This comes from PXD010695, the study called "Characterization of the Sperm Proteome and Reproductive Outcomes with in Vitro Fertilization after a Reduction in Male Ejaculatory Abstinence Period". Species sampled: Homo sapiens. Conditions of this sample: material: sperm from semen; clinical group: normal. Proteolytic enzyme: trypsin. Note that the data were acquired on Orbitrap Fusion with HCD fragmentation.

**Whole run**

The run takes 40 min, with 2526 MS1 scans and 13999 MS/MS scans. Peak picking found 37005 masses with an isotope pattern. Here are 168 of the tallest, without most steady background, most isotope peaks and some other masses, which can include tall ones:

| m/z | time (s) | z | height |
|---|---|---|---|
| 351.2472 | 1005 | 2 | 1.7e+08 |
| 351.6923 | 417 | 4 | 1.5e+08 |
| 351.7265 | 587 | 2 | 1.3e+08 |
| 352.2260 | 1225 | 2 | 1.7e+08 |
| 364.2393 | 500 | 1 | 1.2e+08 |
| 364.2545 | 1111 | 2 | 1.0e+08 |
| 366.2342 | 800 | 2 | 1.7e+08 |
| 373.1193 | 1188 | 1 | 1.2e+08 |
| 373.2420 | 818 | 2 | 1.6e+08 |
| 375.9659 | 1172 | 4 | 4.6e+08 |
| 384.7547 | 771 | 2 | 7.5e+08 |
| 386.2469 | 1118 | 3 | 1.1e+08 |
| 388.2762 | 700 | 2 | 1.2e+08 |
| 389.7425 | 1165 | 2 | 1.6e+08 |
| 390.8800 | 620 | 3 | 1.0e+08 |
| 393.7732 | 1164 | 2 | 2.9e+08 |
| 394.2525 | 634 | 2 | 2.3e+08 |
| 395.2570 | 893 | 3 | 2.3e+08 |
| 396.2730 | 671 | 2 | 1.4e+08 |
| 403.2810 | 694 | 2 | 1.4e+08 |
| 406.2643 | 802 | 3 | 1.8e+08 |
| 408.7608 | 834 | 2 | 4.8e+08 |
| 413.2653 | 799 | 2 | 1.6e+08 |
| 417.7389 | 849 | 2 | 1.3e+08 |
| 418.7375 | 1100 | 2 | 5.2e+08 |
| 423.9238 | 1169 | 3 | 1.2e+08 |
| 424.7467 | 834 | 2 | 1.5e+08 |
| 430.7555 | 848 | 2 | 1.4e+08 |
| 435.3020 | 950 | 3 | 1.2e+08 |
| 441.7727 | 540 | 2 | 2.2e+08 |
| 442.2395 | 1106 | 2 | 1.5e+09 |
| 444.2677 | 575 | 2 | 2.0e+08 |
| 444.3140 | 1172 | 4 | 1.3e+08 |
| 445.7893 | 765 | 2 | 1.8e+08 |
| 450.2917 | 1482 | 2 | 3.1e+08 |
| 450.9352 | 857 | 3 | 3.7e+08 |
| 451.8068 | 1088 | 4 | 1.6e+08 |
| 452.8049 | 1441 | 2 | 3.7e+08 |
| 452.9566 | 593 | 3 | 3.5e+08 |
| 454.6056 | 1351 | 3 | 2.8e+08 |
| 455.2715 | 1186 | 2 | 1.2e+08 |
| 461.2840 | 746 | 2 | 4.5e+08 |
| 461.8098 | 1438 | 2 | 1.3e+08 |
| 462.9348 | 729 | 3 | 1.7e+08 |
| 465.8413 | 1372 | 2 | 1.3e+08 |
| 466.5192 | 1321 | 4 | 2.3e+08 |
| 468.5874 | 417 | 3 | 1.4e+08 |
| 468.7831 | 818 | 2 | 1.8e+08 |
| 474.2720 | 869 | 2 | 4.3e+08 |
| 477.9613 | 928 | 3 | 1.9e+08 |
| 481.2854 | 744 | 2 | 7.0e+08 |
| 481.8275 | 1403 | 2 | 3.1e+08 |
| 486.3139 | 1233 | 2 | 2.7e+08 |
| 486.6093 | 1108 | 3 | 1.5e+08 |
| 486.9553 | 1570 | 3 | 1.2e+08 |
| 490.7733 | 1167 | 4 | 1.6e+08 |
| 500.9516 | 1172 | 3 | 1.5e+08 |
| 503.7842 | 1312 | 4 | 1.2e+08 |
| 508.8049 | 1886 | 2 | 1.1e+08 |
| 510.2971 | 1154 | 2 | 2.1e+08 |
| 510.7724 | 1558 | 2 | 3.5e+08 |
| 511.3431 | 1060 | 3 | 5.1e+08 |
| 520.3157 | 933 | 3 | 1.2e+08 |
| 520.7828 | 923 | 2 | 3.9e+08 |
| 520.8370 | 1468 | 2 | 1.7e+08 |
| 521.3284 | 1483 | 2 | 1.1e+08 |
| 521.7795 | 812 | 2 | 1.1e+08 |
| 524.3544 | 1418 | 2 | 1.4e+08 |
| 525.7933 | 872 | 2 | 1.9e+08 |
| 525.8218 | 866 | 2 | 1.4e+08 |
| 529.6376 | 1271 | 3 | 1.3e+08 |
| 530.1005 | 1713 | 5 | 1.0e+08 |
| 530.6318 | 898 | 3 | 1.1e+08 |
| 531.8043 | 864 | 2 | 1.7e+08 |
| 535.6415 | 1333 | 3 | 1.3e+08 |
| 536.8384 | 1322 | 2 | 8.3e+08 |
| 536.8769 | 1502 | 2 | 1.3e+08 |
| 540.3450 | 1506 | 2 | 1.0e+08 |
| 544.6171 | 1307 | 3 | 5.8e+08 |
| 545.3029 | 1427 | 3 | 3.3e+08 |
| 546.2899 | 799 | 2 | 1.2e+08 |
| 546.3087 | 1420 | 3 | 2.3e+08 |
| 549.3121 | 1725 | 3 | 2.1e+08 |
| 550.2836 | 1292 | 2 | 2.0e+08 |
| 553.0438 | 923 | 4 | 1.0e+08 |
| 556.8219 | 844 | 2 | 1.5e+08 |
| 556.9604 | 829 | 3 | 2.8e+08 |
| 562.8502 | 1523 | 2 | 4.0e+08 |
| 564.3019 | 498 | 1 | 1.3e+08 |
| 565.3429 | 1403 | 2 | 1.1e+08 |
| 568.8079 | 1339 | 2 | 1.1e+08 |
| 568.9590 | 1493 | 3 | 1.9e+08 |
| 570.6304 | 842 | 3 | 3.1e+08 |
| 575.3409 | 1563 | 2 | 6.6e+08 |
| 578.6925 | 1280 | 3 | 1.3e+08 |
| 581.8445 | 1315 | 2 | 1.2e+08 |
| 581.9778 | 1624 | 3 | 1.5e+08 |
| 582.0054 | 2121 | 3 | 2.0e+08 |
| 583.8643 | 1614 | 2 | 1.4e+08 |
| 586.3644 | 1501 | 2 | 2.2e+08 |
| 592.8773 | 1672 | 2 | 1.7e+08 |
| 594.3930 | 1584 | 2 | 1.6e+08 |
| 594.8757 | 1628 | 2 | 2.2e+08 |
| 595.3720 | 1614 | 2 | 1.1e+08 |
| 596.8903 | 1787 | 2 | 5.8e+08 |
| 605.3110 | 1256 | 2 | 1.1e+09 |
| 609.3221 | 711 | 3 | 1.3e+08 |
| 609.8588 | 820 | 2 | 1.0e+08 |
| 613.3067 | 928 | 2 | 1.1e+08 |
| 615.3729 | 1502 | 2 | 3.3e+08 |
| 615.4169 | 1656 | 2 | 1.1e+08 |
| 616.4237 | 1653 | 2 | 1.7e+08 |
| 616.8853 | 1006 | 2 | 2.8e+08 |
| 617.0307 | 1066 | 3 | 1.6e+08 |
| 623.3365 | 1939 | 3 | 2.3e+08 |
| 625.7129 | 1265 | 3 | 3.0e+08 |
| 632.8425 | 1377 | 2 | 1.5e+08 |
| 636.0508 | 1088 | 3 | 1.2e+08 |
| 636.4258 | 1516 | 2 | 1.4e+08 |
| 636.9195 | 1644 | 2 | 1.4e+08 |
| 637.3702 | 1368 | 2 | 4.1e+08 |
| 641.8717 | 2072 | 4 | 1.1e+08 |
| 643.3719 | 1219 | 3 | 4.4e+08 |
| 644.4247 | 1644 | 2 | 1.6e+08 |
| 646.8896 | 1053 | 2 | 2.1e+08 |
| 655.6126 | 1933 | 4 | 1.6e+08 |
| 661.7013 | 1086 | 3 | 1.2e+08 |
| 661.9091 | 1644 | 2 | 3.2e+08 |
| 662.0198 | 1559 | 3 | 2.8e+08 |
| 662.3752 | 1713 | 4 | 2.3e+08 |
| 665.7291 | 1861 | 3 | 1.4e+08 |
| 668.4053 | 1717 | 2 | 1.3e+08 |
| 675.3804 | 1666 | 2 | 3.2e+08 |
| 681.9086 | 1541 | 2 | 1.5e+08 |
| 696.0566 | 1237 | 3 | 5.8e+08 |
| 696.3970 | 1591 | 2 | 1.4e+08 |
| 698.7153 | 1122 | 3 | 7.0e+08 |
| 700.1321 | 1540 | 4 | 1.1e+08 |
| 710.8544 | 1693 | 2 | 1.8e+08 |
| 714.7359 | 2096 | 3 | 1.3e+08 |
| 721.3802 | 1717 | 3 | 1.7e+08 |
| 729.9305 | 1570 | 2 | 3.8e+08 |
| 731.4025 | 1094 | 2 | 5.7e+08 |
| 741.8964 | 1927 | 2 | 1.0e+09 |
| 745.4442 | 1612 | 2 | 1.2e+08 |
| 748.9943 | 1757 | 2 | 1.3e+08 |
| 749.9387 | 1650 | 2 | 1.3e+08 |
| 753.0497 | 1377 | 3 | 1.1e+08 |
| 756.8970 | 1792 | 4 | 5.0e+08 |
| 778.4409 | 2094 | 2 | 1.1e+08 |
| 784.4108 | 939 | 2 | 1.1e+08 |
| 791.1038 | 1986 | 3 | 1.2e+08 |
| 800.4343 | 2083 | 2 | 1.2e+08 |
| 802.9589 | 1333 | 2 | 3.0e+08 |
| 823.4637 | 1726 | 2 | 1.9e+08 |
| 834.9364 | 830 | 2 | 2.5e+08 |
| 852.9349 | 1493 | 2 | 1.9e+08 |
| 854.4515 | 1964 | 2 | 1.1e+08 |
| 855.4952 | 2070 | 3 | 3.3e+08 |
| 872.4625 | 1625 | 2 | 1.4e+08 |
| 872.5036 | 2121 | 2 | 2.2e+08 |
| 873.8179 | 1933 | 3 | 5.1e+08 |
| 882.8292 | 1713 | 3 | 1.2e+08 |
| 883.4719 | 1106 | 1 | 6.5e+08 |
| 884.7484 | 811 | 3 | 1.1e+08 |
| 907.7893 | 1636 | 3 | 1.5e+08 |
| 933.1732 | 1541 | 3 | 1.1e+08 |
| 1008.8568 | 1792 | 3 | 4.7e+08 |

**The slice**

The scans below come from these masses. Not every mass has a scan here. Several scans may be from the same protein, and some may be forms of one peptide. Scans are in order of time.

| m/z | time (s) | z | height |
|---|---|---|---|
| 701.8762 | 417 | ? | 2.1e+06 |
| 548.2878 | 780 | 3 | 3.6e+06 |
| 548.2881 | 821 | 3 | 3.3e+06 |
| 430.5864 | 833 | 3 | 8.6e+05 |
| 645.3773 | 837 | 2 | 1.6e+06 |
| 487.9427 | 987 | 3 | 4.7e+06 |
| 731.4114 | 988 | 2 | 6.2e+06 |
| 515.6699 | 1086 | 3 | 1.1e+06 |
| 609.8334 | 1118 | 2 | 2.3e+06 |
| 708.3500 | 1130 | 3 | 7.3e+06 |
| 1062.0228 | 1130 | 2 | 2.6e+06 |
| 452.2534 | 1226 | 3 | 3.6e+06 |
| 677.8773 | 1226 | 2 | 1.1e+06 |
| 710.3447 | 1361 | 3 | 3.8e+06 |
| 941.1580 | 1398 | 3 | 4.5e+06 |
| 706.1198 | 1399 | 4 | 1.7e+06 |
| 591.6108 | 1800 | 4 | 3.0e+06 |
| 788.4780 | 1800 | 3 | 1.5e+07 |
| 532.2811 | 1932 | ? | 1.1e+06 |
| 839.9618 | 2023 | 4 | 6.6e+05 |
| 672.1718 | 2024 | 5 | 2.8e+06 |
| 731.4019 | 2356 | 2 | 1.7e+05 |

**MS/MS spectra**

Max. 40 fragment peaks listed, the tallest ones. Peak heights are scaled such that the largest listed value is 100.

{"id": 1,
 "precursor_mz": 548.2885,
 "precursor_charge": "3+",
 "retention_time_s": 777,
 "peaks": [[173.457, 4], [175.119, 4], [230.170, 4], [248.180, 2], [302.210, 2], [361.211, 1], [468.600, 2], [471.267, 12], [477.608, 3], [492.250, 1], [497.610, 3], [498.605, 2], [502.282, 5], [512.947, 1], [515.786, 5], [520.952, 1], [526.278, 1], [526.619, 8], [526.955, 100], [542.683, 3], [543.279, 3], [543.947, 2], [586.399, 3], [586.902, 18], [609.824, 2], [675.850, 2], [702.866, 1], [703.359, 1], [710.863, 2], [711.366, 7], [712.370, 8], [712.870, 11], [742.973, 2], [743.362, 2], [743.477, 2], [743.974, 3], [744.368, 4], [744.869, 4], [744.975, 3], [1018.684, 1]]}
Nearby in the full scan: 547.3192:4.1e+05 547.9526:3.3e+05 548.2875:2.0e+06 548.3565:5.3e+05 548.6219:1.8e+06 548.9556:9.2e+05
Peptide matches:
#1 [TMT6plex]-MMM[Oxidation]QSGEAK[TMT6plex]R (0.85)
Fragment ions: 175.119 (y(1)+), 230.170 (cleaved tag), 302.210 (y(3)++), 361.211 (b(1)+), 492.250 (b(2)+), 526.955 (precursor-CH4SO+++)

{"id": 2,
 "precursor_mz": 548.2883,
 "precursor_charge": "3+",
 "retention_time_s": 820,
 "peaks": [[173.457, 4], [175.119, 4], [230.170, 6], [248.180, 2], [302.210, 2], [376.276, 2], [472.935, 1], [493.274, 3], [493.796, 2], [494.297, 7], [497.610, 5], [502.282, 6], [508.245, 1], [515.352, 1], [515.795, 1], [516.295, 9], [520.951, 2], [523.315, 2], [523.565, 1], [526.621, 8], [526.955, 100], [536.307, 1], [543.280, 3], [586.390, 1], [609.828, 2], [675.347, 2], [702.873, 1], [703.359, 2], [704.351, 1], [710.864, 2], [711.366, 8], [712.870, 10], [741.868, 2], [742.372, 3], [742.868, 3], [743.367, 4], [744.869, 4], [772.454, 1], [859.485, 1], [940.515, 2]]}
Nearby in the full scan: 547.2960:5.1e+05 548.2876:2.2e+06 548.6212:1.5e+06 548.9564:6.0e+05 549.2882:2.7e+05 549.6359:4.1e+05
Peptide matches:
#1 [TMT6plex]-MM[Oxidation]MQSGEAK[TMT6plex]R (0.45)
#2 [TMT6plex]-M[Oxidation]MMQSGEAK[TMT6plex]R (0.45)
Positional isomers that this scan does not fully resolve.
Fragment ions (top candidate): 175.119 (y(1)+), 230.170 (cleaved tag), 302.210 (y(3)++), 508.245 (b(2)+), 515.352 (y(2)-NH3+), 526.955 (precursor-CH4SO+++), 586.390 (y(3)-NH3+), 772.454 (y(5)-NH3+), 859.485 (y(6)-NH3+)

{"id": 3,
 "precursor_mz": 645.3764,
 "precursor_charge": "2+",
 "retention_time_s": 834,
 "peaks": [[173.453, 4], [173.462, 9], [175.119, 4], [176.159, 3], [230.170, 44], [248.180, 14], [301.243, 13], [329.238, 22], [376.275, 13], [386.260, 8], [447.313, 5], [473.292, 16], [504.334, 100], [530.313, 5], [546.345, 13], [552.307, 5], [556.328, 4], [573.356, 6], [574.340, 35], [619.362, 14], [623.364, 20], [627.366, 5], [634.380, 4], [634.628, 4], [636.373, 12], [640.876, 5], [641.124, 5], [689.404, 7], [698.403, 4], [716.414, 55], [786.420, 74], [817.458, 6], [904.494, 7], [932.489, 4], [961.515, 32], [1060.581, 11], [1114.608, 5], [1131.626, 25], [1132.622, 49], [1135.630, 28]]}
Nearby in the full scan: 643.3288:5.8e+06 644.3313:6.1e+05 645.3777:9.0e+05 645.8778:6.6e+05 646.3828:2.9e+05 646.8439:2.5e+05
Peptide matches:
#1 [TMT6plex]-VGSTPN[Deamidated]GAK[TMT6plex] (0.99)
Fragment ions: 230.170 (cleaved tag), 301.243 (a(1)+), 329.238 (b(1)+), 376.275 (y(1)+), 386.260 (b(2)+), 447.313 (y(2)+), 473.292 (b(3)+), 504.334 (y(3)+), 546.345 (a(4)+), 556.328 (b(4)-H2O+), 574.340 (b(4)+), 619.362 (y(4)+), 636.373 (precursor-H2O++), 716.414 (y(5)+), 786.420 (b(6)+), 817.458 (y(6)+), 904.494 (y(7)+), 961.515 (y(8)+)

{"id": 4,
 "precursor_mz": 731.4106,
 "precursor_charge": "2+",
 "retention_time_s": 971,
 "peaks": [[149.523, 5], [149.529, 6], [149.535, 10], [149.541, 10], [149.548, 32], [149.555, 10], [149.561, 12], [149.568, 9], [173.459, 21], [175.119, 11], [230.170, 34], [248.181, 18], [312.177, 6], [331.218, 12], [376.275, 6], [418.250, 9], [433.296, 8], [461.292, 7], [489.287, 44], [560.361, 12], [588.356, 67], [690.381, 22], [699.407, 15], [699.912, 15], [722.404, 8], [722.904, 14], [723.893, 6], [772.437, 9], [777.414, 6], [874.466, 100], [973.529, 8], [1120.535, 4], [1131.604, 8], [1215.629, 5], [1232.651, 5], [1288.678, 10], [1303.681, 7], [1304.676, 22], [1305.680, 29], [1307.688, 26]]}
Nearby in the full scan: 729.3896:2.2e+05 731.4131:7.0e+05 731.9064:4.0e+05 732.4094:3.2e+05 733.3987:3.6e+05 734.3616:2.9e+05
Peptide matches:
#1 [TMT6plex]-TSAVPSPC[Carbamidomethyl]GK[TMT6plex] (0.99)
Fragment ions: 230.170 (cleaved tag), 331.218 (b(1)+), 376.275 (y(1)+), 418.250 (b(2)+), 433.296 (y(2)+), 461.292 (a(3)+), 489.287 (b(3)+), 560.361 (a(4)+), 588.356 (b(4)+), 690.381 (y(4)+), 722.404 (precursor-H2O++), 722.904 (precursor-H2O++ isotope), 772.437 (b(6)+), 777.414 (y(5)+), 874.466 (y(6)+), 973.529 (y(7)+), 1131.604 (y(9)+)

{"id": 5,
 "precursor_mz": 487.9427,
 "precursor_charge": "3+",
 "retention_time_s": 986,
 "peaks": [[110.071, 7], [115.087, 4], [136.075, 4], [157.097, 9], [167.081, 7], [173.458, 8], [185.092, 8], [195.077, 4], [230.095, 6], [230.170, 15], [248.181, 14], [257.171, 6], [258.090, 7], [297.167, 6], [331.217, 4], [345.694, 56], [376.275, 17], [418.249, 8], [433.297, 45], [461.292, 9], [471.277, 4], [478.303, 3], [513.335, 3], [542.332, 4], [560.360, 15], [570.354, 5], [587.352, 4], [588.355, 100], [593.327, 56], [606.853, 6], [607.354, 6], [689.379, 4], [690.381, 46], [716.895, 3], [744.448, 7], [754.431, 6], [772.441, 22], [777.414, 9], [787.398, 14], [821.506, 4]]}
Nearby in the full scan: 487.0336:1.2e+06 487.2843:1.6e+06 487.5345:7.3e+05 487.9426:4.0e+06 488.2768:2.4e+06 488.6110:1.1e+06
Same neutral mass as scan 4, at another charge and at about the same time. Recurring here: scan 4's b(1)+, b(2)+, b(4)+, b(6)+, y(1)+, y(2)+, y(4)+ and y(5)+.
Peptide matches:
#1 [TMT6plex]-TSAVPSPC[Carbamidomethyl]GK[TMT6plex] (0.99)
Fragment ions: 157.097 (internal PS-CO), 167.081 (internal PS-H2O), 185.092 (internal PS), 230.095 (internal PC[Carbamidomethyl]-CO), 230.170 (cleaved tag), 258.090 (internal PC[Carbamidomethyl]), 297.167 (y(3)++), 331.217 (b(1)+), 345.694 (y(4)++), 376.275 (y(1)+), 418.249 (b(2)+), 433.297 (y(2)+), 461.292 (a(3)+), 471.277 (b(3)-H2O+), 560.360 (a(4)+), 588.355 (b(4)+), 593.327 (y(3)+), 690.381 (y(4)+), 744.448 (a(6)+), 754.431 (b(6)-H2O+), 772.441 (b(6)+), 777.414 (y(5)+)

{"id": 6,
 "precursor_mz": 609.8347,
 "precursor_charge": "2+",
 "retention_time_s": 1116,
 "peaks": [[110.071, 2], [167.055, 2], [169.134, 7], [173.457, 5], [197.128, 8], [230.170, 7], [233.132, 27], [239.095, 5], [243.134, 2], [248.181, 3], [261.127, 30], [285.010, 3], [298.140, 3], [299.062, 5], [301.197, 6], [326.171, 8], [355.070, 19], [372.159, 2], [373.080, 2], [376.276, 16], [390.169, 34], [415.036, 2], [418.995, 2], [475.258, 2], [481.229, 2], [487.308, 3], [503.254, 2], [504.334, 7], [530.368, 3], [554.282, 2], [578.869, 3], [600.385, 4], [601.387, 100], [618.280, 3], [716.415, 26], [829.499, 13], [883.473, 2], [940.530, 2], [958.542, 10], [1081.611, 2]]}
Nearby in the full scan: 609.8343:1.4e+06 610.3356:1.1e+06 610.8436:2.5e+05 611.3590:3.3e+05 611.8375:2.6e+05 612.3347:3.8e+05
Peptide matches:
#1 M[Oxidation]LEIDPQK[TMT6plex] (0.99)
Fragment ions: 197.128 (b(2)-CH4SO+), 230.170 (cleaved tag), 233.132 (a(2)+), 243.134 (internal LE), 261.127 (b(2)+), 326.171 (b(3)-CH4SO+), 372.159 (b(3)-H2O+), 376.276 (y(1)+), 390.169 (b(3)+), 475.258 (a(4)+), 487.308 (y(2)-NH3+), 503.254 (b(4)+), 504.334 (y(2)+), 554.282 (b(5)-CH4SO+), 601.387 (y(3)+), 618.280 (b(5)+), 716.415 (y(4)+), 829.499 (y(5)+), 940.530 (y(6)-H2O+), 958.542 (y(6)+)

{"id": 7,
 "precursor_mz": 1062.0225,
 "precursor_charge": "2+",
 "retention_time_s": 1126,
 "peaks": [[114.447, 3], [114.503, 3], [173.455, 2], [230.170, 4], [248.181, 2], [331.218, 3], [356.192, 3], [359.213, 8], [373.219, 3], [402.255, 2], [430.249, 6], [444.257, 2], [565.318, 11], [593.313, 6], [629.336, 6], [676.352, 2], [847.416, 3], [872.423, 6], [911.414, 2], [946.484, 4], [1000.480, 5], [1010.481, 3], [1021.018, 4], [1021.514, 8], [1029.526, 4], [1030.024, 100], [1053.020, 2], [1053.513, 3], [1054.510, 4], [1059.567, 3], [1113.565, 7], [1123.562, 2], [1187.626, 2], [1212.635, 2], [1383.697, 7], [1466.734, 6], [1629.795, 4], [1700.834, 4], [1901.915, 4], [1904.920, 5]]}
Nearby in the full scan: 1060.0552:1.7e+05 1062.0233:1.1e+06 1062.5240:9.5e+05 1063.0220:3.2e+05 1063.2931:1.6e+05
Peptide matches:
#1 [TMT6plex]-EAYM[Oxidation]GNVLQGGEGQAPTR (0.99)
Fragment ions: 230.170 (cleaved tag), 331.218 (a(1)+), 356.192 (y(3)-NH3+), 359.213 (b(1)+), 373.219 (y(3)+), 402.255 (a(2)+), 430.249 (b(2)+), 444.257 (y(4)+), 565.318 (a(3)+), 593.313 (b(3)+), 629.336 (y(6)+), 676.352 (b(4)-CH4SO+), 847.416 (b(6)-CH4SO+), 872.423 (y(9)+), 911.414 (b(6)+), 946.484 (b(7)-CH4SO+), 1000.480 (y(10)+), 1010.481 (b(7)+), 1030.024 (precursor-CH4SO++), 1053.020 (precursor-H2O++), 1053.513 (precursor-NH3++), 1059.567 (b(8)-CH4SO+), 1113.565 (y(11)+), 1123.562 (b(8)+), 1187.626 (b(9)-CH4SO+), 1212.635 (y(12)+), 1383.697 (y(14)+), 1466.734 (y(15)-CH4SO+), 1629.795 (y(16)-CH4SO+), 1700.834 (y(17)-CH4SO+)

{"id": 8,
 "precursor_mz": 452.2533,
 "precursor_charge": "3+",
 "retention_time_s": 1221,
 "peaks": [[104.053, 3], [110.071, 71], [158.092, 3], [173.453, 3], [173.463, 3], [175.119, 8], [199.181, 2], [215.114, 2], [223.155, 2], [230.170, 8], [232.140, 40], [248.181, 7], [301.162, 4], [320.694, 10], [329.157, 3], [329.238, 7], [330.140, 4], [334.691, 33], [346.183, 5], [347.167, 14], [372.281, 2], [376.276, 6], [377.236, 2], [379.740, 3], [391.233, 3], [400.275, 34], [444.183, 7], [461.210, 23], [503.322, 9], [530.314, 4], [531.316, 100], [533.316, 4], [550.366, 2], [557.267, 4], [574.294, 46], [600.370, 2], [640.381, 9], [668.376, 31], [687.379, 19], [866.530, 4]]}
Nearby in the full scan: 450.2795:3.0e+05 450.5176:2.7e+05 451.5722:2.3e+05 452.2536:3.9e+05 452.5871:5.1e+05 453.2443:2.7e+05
Peptide matches:
#1 [TMT6plex]-VAMHILNN[Deamidated]GR (0.99)
Fragment ions: 104.053 (immonium M), 110.071 (immonium H), 158.092 (y(1)-NH3+), 175.119 (y(1)+), 215.114 (y(2)-NH3+), 230.170 (cleaved tag), 232.140 (y(2)+), 329.157 (y(3)-H2O+), 329.238 (b(1)+), 330.140 (y(3)-NH3+), 334.691 (b(4)++), 347.167 (y(3)+), 372.281 (a(2)+), 391.233 (b(5)++), 400.275 (b(2)+), 444.183 (y(4)-NH3+), 461.210 (y(4)+), 503.322 (a(3)+), 531.316 (b(3)+), 557.267 (y(5)-NH3+), 574.294 (y(5)+), 640.381 (a(4)+), 668.376 (b(4)+), 687.379 (y(6)+)

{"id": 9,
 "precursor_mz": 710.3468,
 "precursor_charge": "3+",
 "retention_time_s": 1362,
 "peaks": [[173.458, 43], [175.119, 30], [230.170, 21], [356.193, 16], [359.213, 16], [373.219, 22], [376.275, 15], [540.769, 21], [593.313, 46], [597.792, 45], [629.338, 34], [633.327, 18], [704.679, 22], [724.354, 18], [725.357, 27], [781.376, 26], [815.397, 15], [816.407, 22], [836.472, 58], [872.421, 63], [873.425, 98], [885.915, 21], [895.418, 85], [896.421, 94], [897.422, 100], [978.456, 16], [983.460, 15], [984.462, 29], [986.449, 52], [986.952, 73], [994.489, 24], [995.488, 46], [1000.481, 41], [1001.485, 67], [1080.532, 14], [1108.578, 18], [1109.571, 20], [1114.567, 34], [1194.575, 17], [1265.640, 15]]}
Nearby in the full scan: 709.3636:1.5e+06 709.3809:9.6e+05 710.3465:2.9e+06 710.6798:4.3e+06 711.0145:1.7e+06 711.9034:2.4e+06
Peptide matches: not identified

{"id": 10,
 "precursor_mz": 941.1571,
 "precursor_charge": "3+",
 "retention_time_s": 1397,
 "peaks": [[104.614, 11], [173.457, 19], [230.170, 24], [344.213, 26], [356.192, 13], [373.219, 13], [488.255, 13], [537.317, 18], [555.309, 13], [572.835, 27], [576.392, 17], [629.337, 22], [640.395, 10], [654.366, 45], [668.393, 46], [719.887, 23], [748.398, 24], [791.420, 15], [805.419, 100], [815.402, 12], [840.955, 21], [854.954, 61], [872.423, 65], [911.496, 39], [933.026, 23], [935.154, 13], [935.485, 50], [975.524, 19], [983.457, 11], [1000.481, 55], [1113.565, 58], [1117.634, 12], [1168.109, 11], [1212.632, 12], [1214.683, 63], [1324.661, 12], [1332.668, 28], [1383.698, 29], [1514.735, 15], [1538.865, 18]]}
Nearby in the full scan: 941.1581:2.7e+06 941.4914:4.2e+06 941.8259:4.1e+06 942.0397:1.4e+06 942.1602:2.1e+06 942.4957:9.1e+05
Compared with scan 7, this peptide measures about 698.42 Da heavier. Recurring here: that scan's y(3)+, y(6)+, y(9)+, y(10)+, y(11)+, y(12)+ and y(14)+.
Peptide matches:
#1 [TMT6plex]-EEVK[TMT6plex]EAYMGNVLQGGEGQAPTR (0.99)
Fragment ions: 230.170 (cleaved tag), 356.192 (y(3)-NH3+), 373.219 (y(3)+), 488.255 (b(2)+), 537.317 (b(5)++), 572.835 (b(6)++), 629.337 (y(6)+), 654.366 (b(7)++), 719.887 (b(8)++), 748.398 (b(9)++), 805.419 (b(10)++), 815.402 (y(8)+), 854.954 (b(11)++), 872.423 (y(9)+), 911.496 (b(12)++), 935.154 (precursor-H2O+++), 935.485 (precursor-NH3+++), 975.524 (b(13)++), 983.457 (y(10)-NH3+), 1000.481 (y(10)+), 1113.565 (y(11)+), 1212.632 (y(12)+), 1383.698 (y(14)+), 1514.735 (y(15)+)
Looks chimeric with: [TMT6plex]-NPNLPPETVDSLK[TMT6plex] [z=2] - 555.309 (b(3)+), 576.392 (y(3)+), 668.393 (b(4)+), 1117.634 (y(8)+), 1214.683 (y(9)+), 1538.865 (y(12)+)

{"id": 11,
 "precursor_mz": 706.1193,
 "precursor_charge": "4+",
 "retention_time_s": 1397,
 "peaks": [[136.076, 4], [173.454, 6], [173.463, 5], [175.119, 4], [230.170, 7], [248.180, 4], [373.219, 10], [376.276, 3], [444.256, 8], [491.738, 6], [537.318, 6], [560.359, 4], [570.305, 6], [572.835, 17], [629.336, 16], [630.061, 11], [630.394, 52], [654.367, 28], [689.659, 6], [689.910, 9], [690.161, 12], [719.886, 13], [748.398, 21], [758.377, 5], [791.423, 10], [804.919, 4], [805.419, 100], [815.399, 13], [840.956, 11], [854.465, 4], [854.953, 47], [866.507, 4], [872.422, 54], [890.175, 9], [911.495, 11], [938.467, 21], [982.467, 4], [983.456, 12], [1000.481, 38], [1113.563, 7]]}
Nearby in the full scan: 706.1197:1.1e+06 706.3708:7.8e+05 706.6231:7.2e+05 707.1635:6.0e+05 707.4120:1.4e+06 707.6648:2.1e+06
Same neutral mass as scan 10, in a different charge state and at about the same time. Recurring here: scan 10's b(11)++, b(12)++, y(3)+, y(6)+, y(8)+, y(9)+, y(10)+ and y(11)+.
Peptide matches:
#1 [TMT6plex]-EEVK[TMT6plex]EAYMGNVLQGGEGQAPTR (0.99)
Fragment ions: 136.076 (immonium Y), 175.119 (y(1)+), 230.170 (cleaved tag), 373.219 (y(3)+), 444.256 (y(4)+), 491.738 (y(10)-H2O++), 537.318 (b(5)++), 572.835 (b(6)++), 629.336 (y(6)+), 654.367 (b(7)++), 719.886 (b(8)++), 748.398 (b(9)++), 758.377 (y(7)+), 805.419 (b(10)++), 815.399 (y(8)+), 854.953 (b(11)++), 872.422 (y(9)+), 911.495 (b(12)++), 982.467 (y(10)-H2O+), 983.456 (y(10)-NH3+), 1000.481 (y(10)+), 1113.563 (y(11)+)

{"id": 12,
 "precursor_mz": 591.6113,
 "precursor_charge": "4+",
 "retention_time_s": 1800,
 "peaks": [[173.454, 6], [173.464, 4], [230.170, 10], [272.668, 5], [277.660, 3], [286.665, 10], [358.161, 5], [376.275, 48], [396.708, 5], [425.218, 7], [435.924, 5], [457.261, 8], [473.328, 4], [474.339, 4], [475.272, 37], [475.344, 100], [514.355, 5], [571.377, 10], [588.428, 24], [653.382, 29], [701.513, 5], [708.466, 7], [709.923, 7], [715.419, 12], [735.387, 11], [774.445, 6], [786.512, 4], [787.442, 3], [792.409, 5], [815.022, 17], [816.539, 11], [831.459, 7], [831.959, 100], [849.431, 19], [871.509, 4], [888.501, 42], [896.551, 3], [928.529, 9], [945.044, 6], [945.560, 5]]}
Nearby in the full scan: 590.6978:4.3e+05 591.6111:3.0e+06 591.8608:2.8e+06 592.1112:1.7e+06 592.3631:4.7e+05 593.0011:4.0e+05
Peptide matches:
#1 [TMT6plex]-GSTPYGGVK[TMT6plex]LEDLIVK[TMT6plex] (0.99)
Fragment ions: 230.170 (cleaved tag), 358.161 (internal LED), 376.275 (y(1)+), 457.261 (b(3)-H2O+), 475.272 (b(3)+), 475.344 (y(2)+), 514.355 (internal GVK[TMT6plex]), 571.377 (internal GGVK[TMT6plex]), 588.428 (y(3)+), 653.382 (b(9)++), 701.513 (y(4)+), 708.466 (y(8)++), 709.923 (b(10)++), 715.419 (internal K[TMT6plex]LED), 735.387 (b(5)+), 774.445 (b(11)++), 786.512 (y(10)++), 792.409 (b(6)+), 815.022 (y(11)++), 816.539 (y(5)+), 831.959 (b(12)++), 849.431 (b(7)+), 888.501 (b(13)++), 896.551 (y(12)++), 945.044 (b(14)++)

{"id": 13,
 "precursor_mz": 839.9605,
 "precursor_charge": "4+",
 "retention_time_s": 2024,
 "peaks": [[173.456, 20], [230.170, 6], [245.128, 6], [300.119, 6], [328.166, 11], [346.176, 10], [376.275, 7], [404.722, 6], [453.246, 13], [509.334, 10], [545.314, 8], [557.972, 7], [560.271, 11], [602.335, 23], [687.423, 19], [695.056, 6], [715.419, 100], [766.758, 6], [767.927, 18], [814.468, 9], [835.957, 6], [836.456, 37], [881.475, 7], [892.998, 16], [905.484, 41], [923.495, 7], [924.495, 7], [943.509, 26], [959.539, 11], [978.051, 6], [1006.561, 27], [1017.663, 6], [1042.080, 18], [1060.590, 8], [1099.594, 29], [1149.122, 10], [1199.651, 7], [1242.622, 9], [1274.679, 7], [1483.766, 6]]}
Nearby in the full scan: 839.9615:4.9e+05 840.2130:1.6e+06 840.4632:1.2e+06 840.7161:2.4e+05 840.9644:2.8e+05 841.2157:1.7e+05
Peptide matches:
#1 [TMT6plex]-SLDGIPFTVDAGGLIHC[Carbamidomethyl]IEDFHK[TMT6plex]K[TMT6plex] (0.99)
Fragment ions: 230.170 (cleaved tag), 245.128 (internal PF), 328.166 (internal PFT-H2O), 346.176 (internal PFT), 376.275 (y(1)+), 509.334 (y(4)++), 545.314 (b(3)+), 557.972 (y(9)+++), 560.271 (internal PFTVD), 602.335 (b(4)+), 687.423 (a(5)+), 695.056 (y(14)+++), 715.419 (b(5)+), 767.927 (y(8)++), 836.456 (y(9)++), 881.475 (y(19)+++), 892.998 (y(10)++), 959.539 (b(7)+), 978.051 (y(12)++), 1006.561 (y(13)++), 1017.663 (y(4)+), 1042.080 (y(14)++), 1060.590 (b(8)+), 1099.594 (y(15)++), 1149.122 (y(16)++), 1199.651 (y(17)++), 1274.679 (b(10)+)

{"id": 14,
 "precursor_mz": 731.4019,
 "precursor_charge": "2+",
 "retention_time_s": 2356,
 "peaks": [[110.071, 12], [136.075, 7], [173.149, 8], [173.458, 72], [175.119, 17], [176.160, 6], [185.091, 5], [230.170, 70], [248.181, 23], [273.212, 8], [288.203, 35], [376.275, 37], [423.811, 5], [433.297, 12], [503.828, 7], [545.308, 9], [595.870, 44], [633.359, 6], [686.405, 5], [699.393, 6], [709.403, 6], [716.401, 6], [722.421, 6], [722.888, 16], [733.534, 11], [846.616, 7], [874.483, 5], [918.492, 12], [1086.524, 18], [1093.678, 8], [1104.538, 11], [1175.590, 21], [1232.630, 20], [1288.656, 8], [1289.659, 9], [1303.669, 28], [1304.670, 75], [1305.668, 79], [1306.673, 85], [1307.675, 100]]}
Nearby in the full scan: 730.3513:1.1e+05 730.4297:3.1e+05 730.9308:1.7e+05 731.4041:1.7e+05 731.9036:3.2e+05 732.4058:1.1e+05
Peptide matches: no reliable match

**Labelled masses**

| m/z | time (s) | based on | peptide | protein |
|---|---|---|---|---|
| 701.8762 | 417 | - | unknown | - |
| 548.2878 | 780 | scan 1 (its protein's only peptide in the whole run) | [TMT6plex]-MMM[Oxidation]QSGEAK[TMT6plex]R | SLC25A31 (rests on one peptide) |
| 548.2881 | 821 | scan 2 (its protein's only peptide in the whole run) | [TMT6plex]-MM[Oxidation]MQSGEAK[TMT6plex]R (site uncertain) | SLC25A31 (rests on one peptide) |
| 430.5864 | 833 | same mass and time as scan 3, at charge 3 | [TMT6plex]-VGSTPN[Deamidated]GAK[TMT6plex] | STAM2 |
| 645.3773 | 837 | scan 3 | [TMT6plex]-VGSTPN[Deamidated]GAK[TMT6plex] | STAM2 |
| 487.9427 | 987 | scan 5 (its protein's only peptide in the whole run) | [TMT6plex]-TSAVPSPC[Carbamidomethyl]GK[TMT6plex] | ACADVL (rests on one peptide) |
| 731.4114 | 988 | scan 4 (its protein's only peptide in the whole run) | [TMT6plex]-TSAVPSPC[Carbamidomethyl]GK[TMT6plex] | ACADVL (rests on one peptide) |
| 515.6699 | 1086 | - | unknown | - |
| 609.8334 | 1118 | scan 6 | M[Oxidation]LEIDPQK[TMT6plex] | ACAT1 |
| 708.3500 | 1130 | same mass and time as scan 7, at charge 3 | [TMT6plex]-EAYM[Oxidation]GNVLQGGEGQAPTR | ACAT1 |
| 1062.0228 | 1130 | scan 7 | [TMT6plex]-EAYM[Oxidation]GNVLQGGEGQAPTR | ACAT1 |
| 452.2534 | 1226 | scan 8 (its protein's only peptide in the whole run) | [TMT6plex]-VAMHILNN[Deamidated]GR | ACADVL (rests on one peptide) |
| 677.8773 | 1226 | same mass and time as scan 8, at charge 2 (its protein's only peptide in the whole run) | [TMT6plex]-VAMHILNN[Deamidated]GR | ACADVL (rests on one peptide) |
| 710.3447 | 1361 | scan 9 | unknown | - |
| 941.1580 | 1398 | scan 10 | [TMT6plex]-EEVK[TMT6plex]EAYMGNVLQGGEGQAPTR | ACAT1 |
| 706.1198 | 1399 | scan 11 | [TMT6plex]-EEVK[TMT6plex]EAYMGNVLQGGEGQAPTR | ACAT1 |
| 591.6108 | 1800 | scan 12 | [TMT6plex]-GSTPYGGVK[TMT6plex]LEDLIVK[TMT6plex] | ACAT1 |
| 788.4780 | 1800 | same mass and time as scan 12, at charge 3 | [TMT6plex]-GSTPYGGVK[TMT6plex]LEDLIVK[TMT6plex] | ACAT1 |
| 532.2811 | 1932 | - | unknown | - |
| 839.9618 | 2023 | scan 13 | [TMT6plex]-SLDGIPFTVDAGGLIHC[Carbamidomethyl]IEDFHK[TMT6plex]K[TMT6plex] | LPP |
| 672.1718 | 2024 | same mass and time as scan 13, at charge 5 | [TMT6plex]-SLDGIPFTVDAGGLIHC[Carbamidomethyl]IEDFHK[TMT6plex]K[TMT6plex] | LPP |
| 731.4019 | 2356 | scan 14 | unknown | - |

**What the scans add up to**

- Scans 4, 5 and 8: 2 peptides of Very long-chain specific acyl-CoA dehydrogenase, mitochondrial (ACADVL, P49748). These scans cover residues 230-239 and 332-341 of its 655 residues.
- Scans 6, 7, 10, 11 and 12: 4 peptides of Acetyl-CoA acetyltransferase, mitochondrial (ACAT1, P24752). These scans cover residues 84-105, 166-181 and 366-373 of its 427 residues.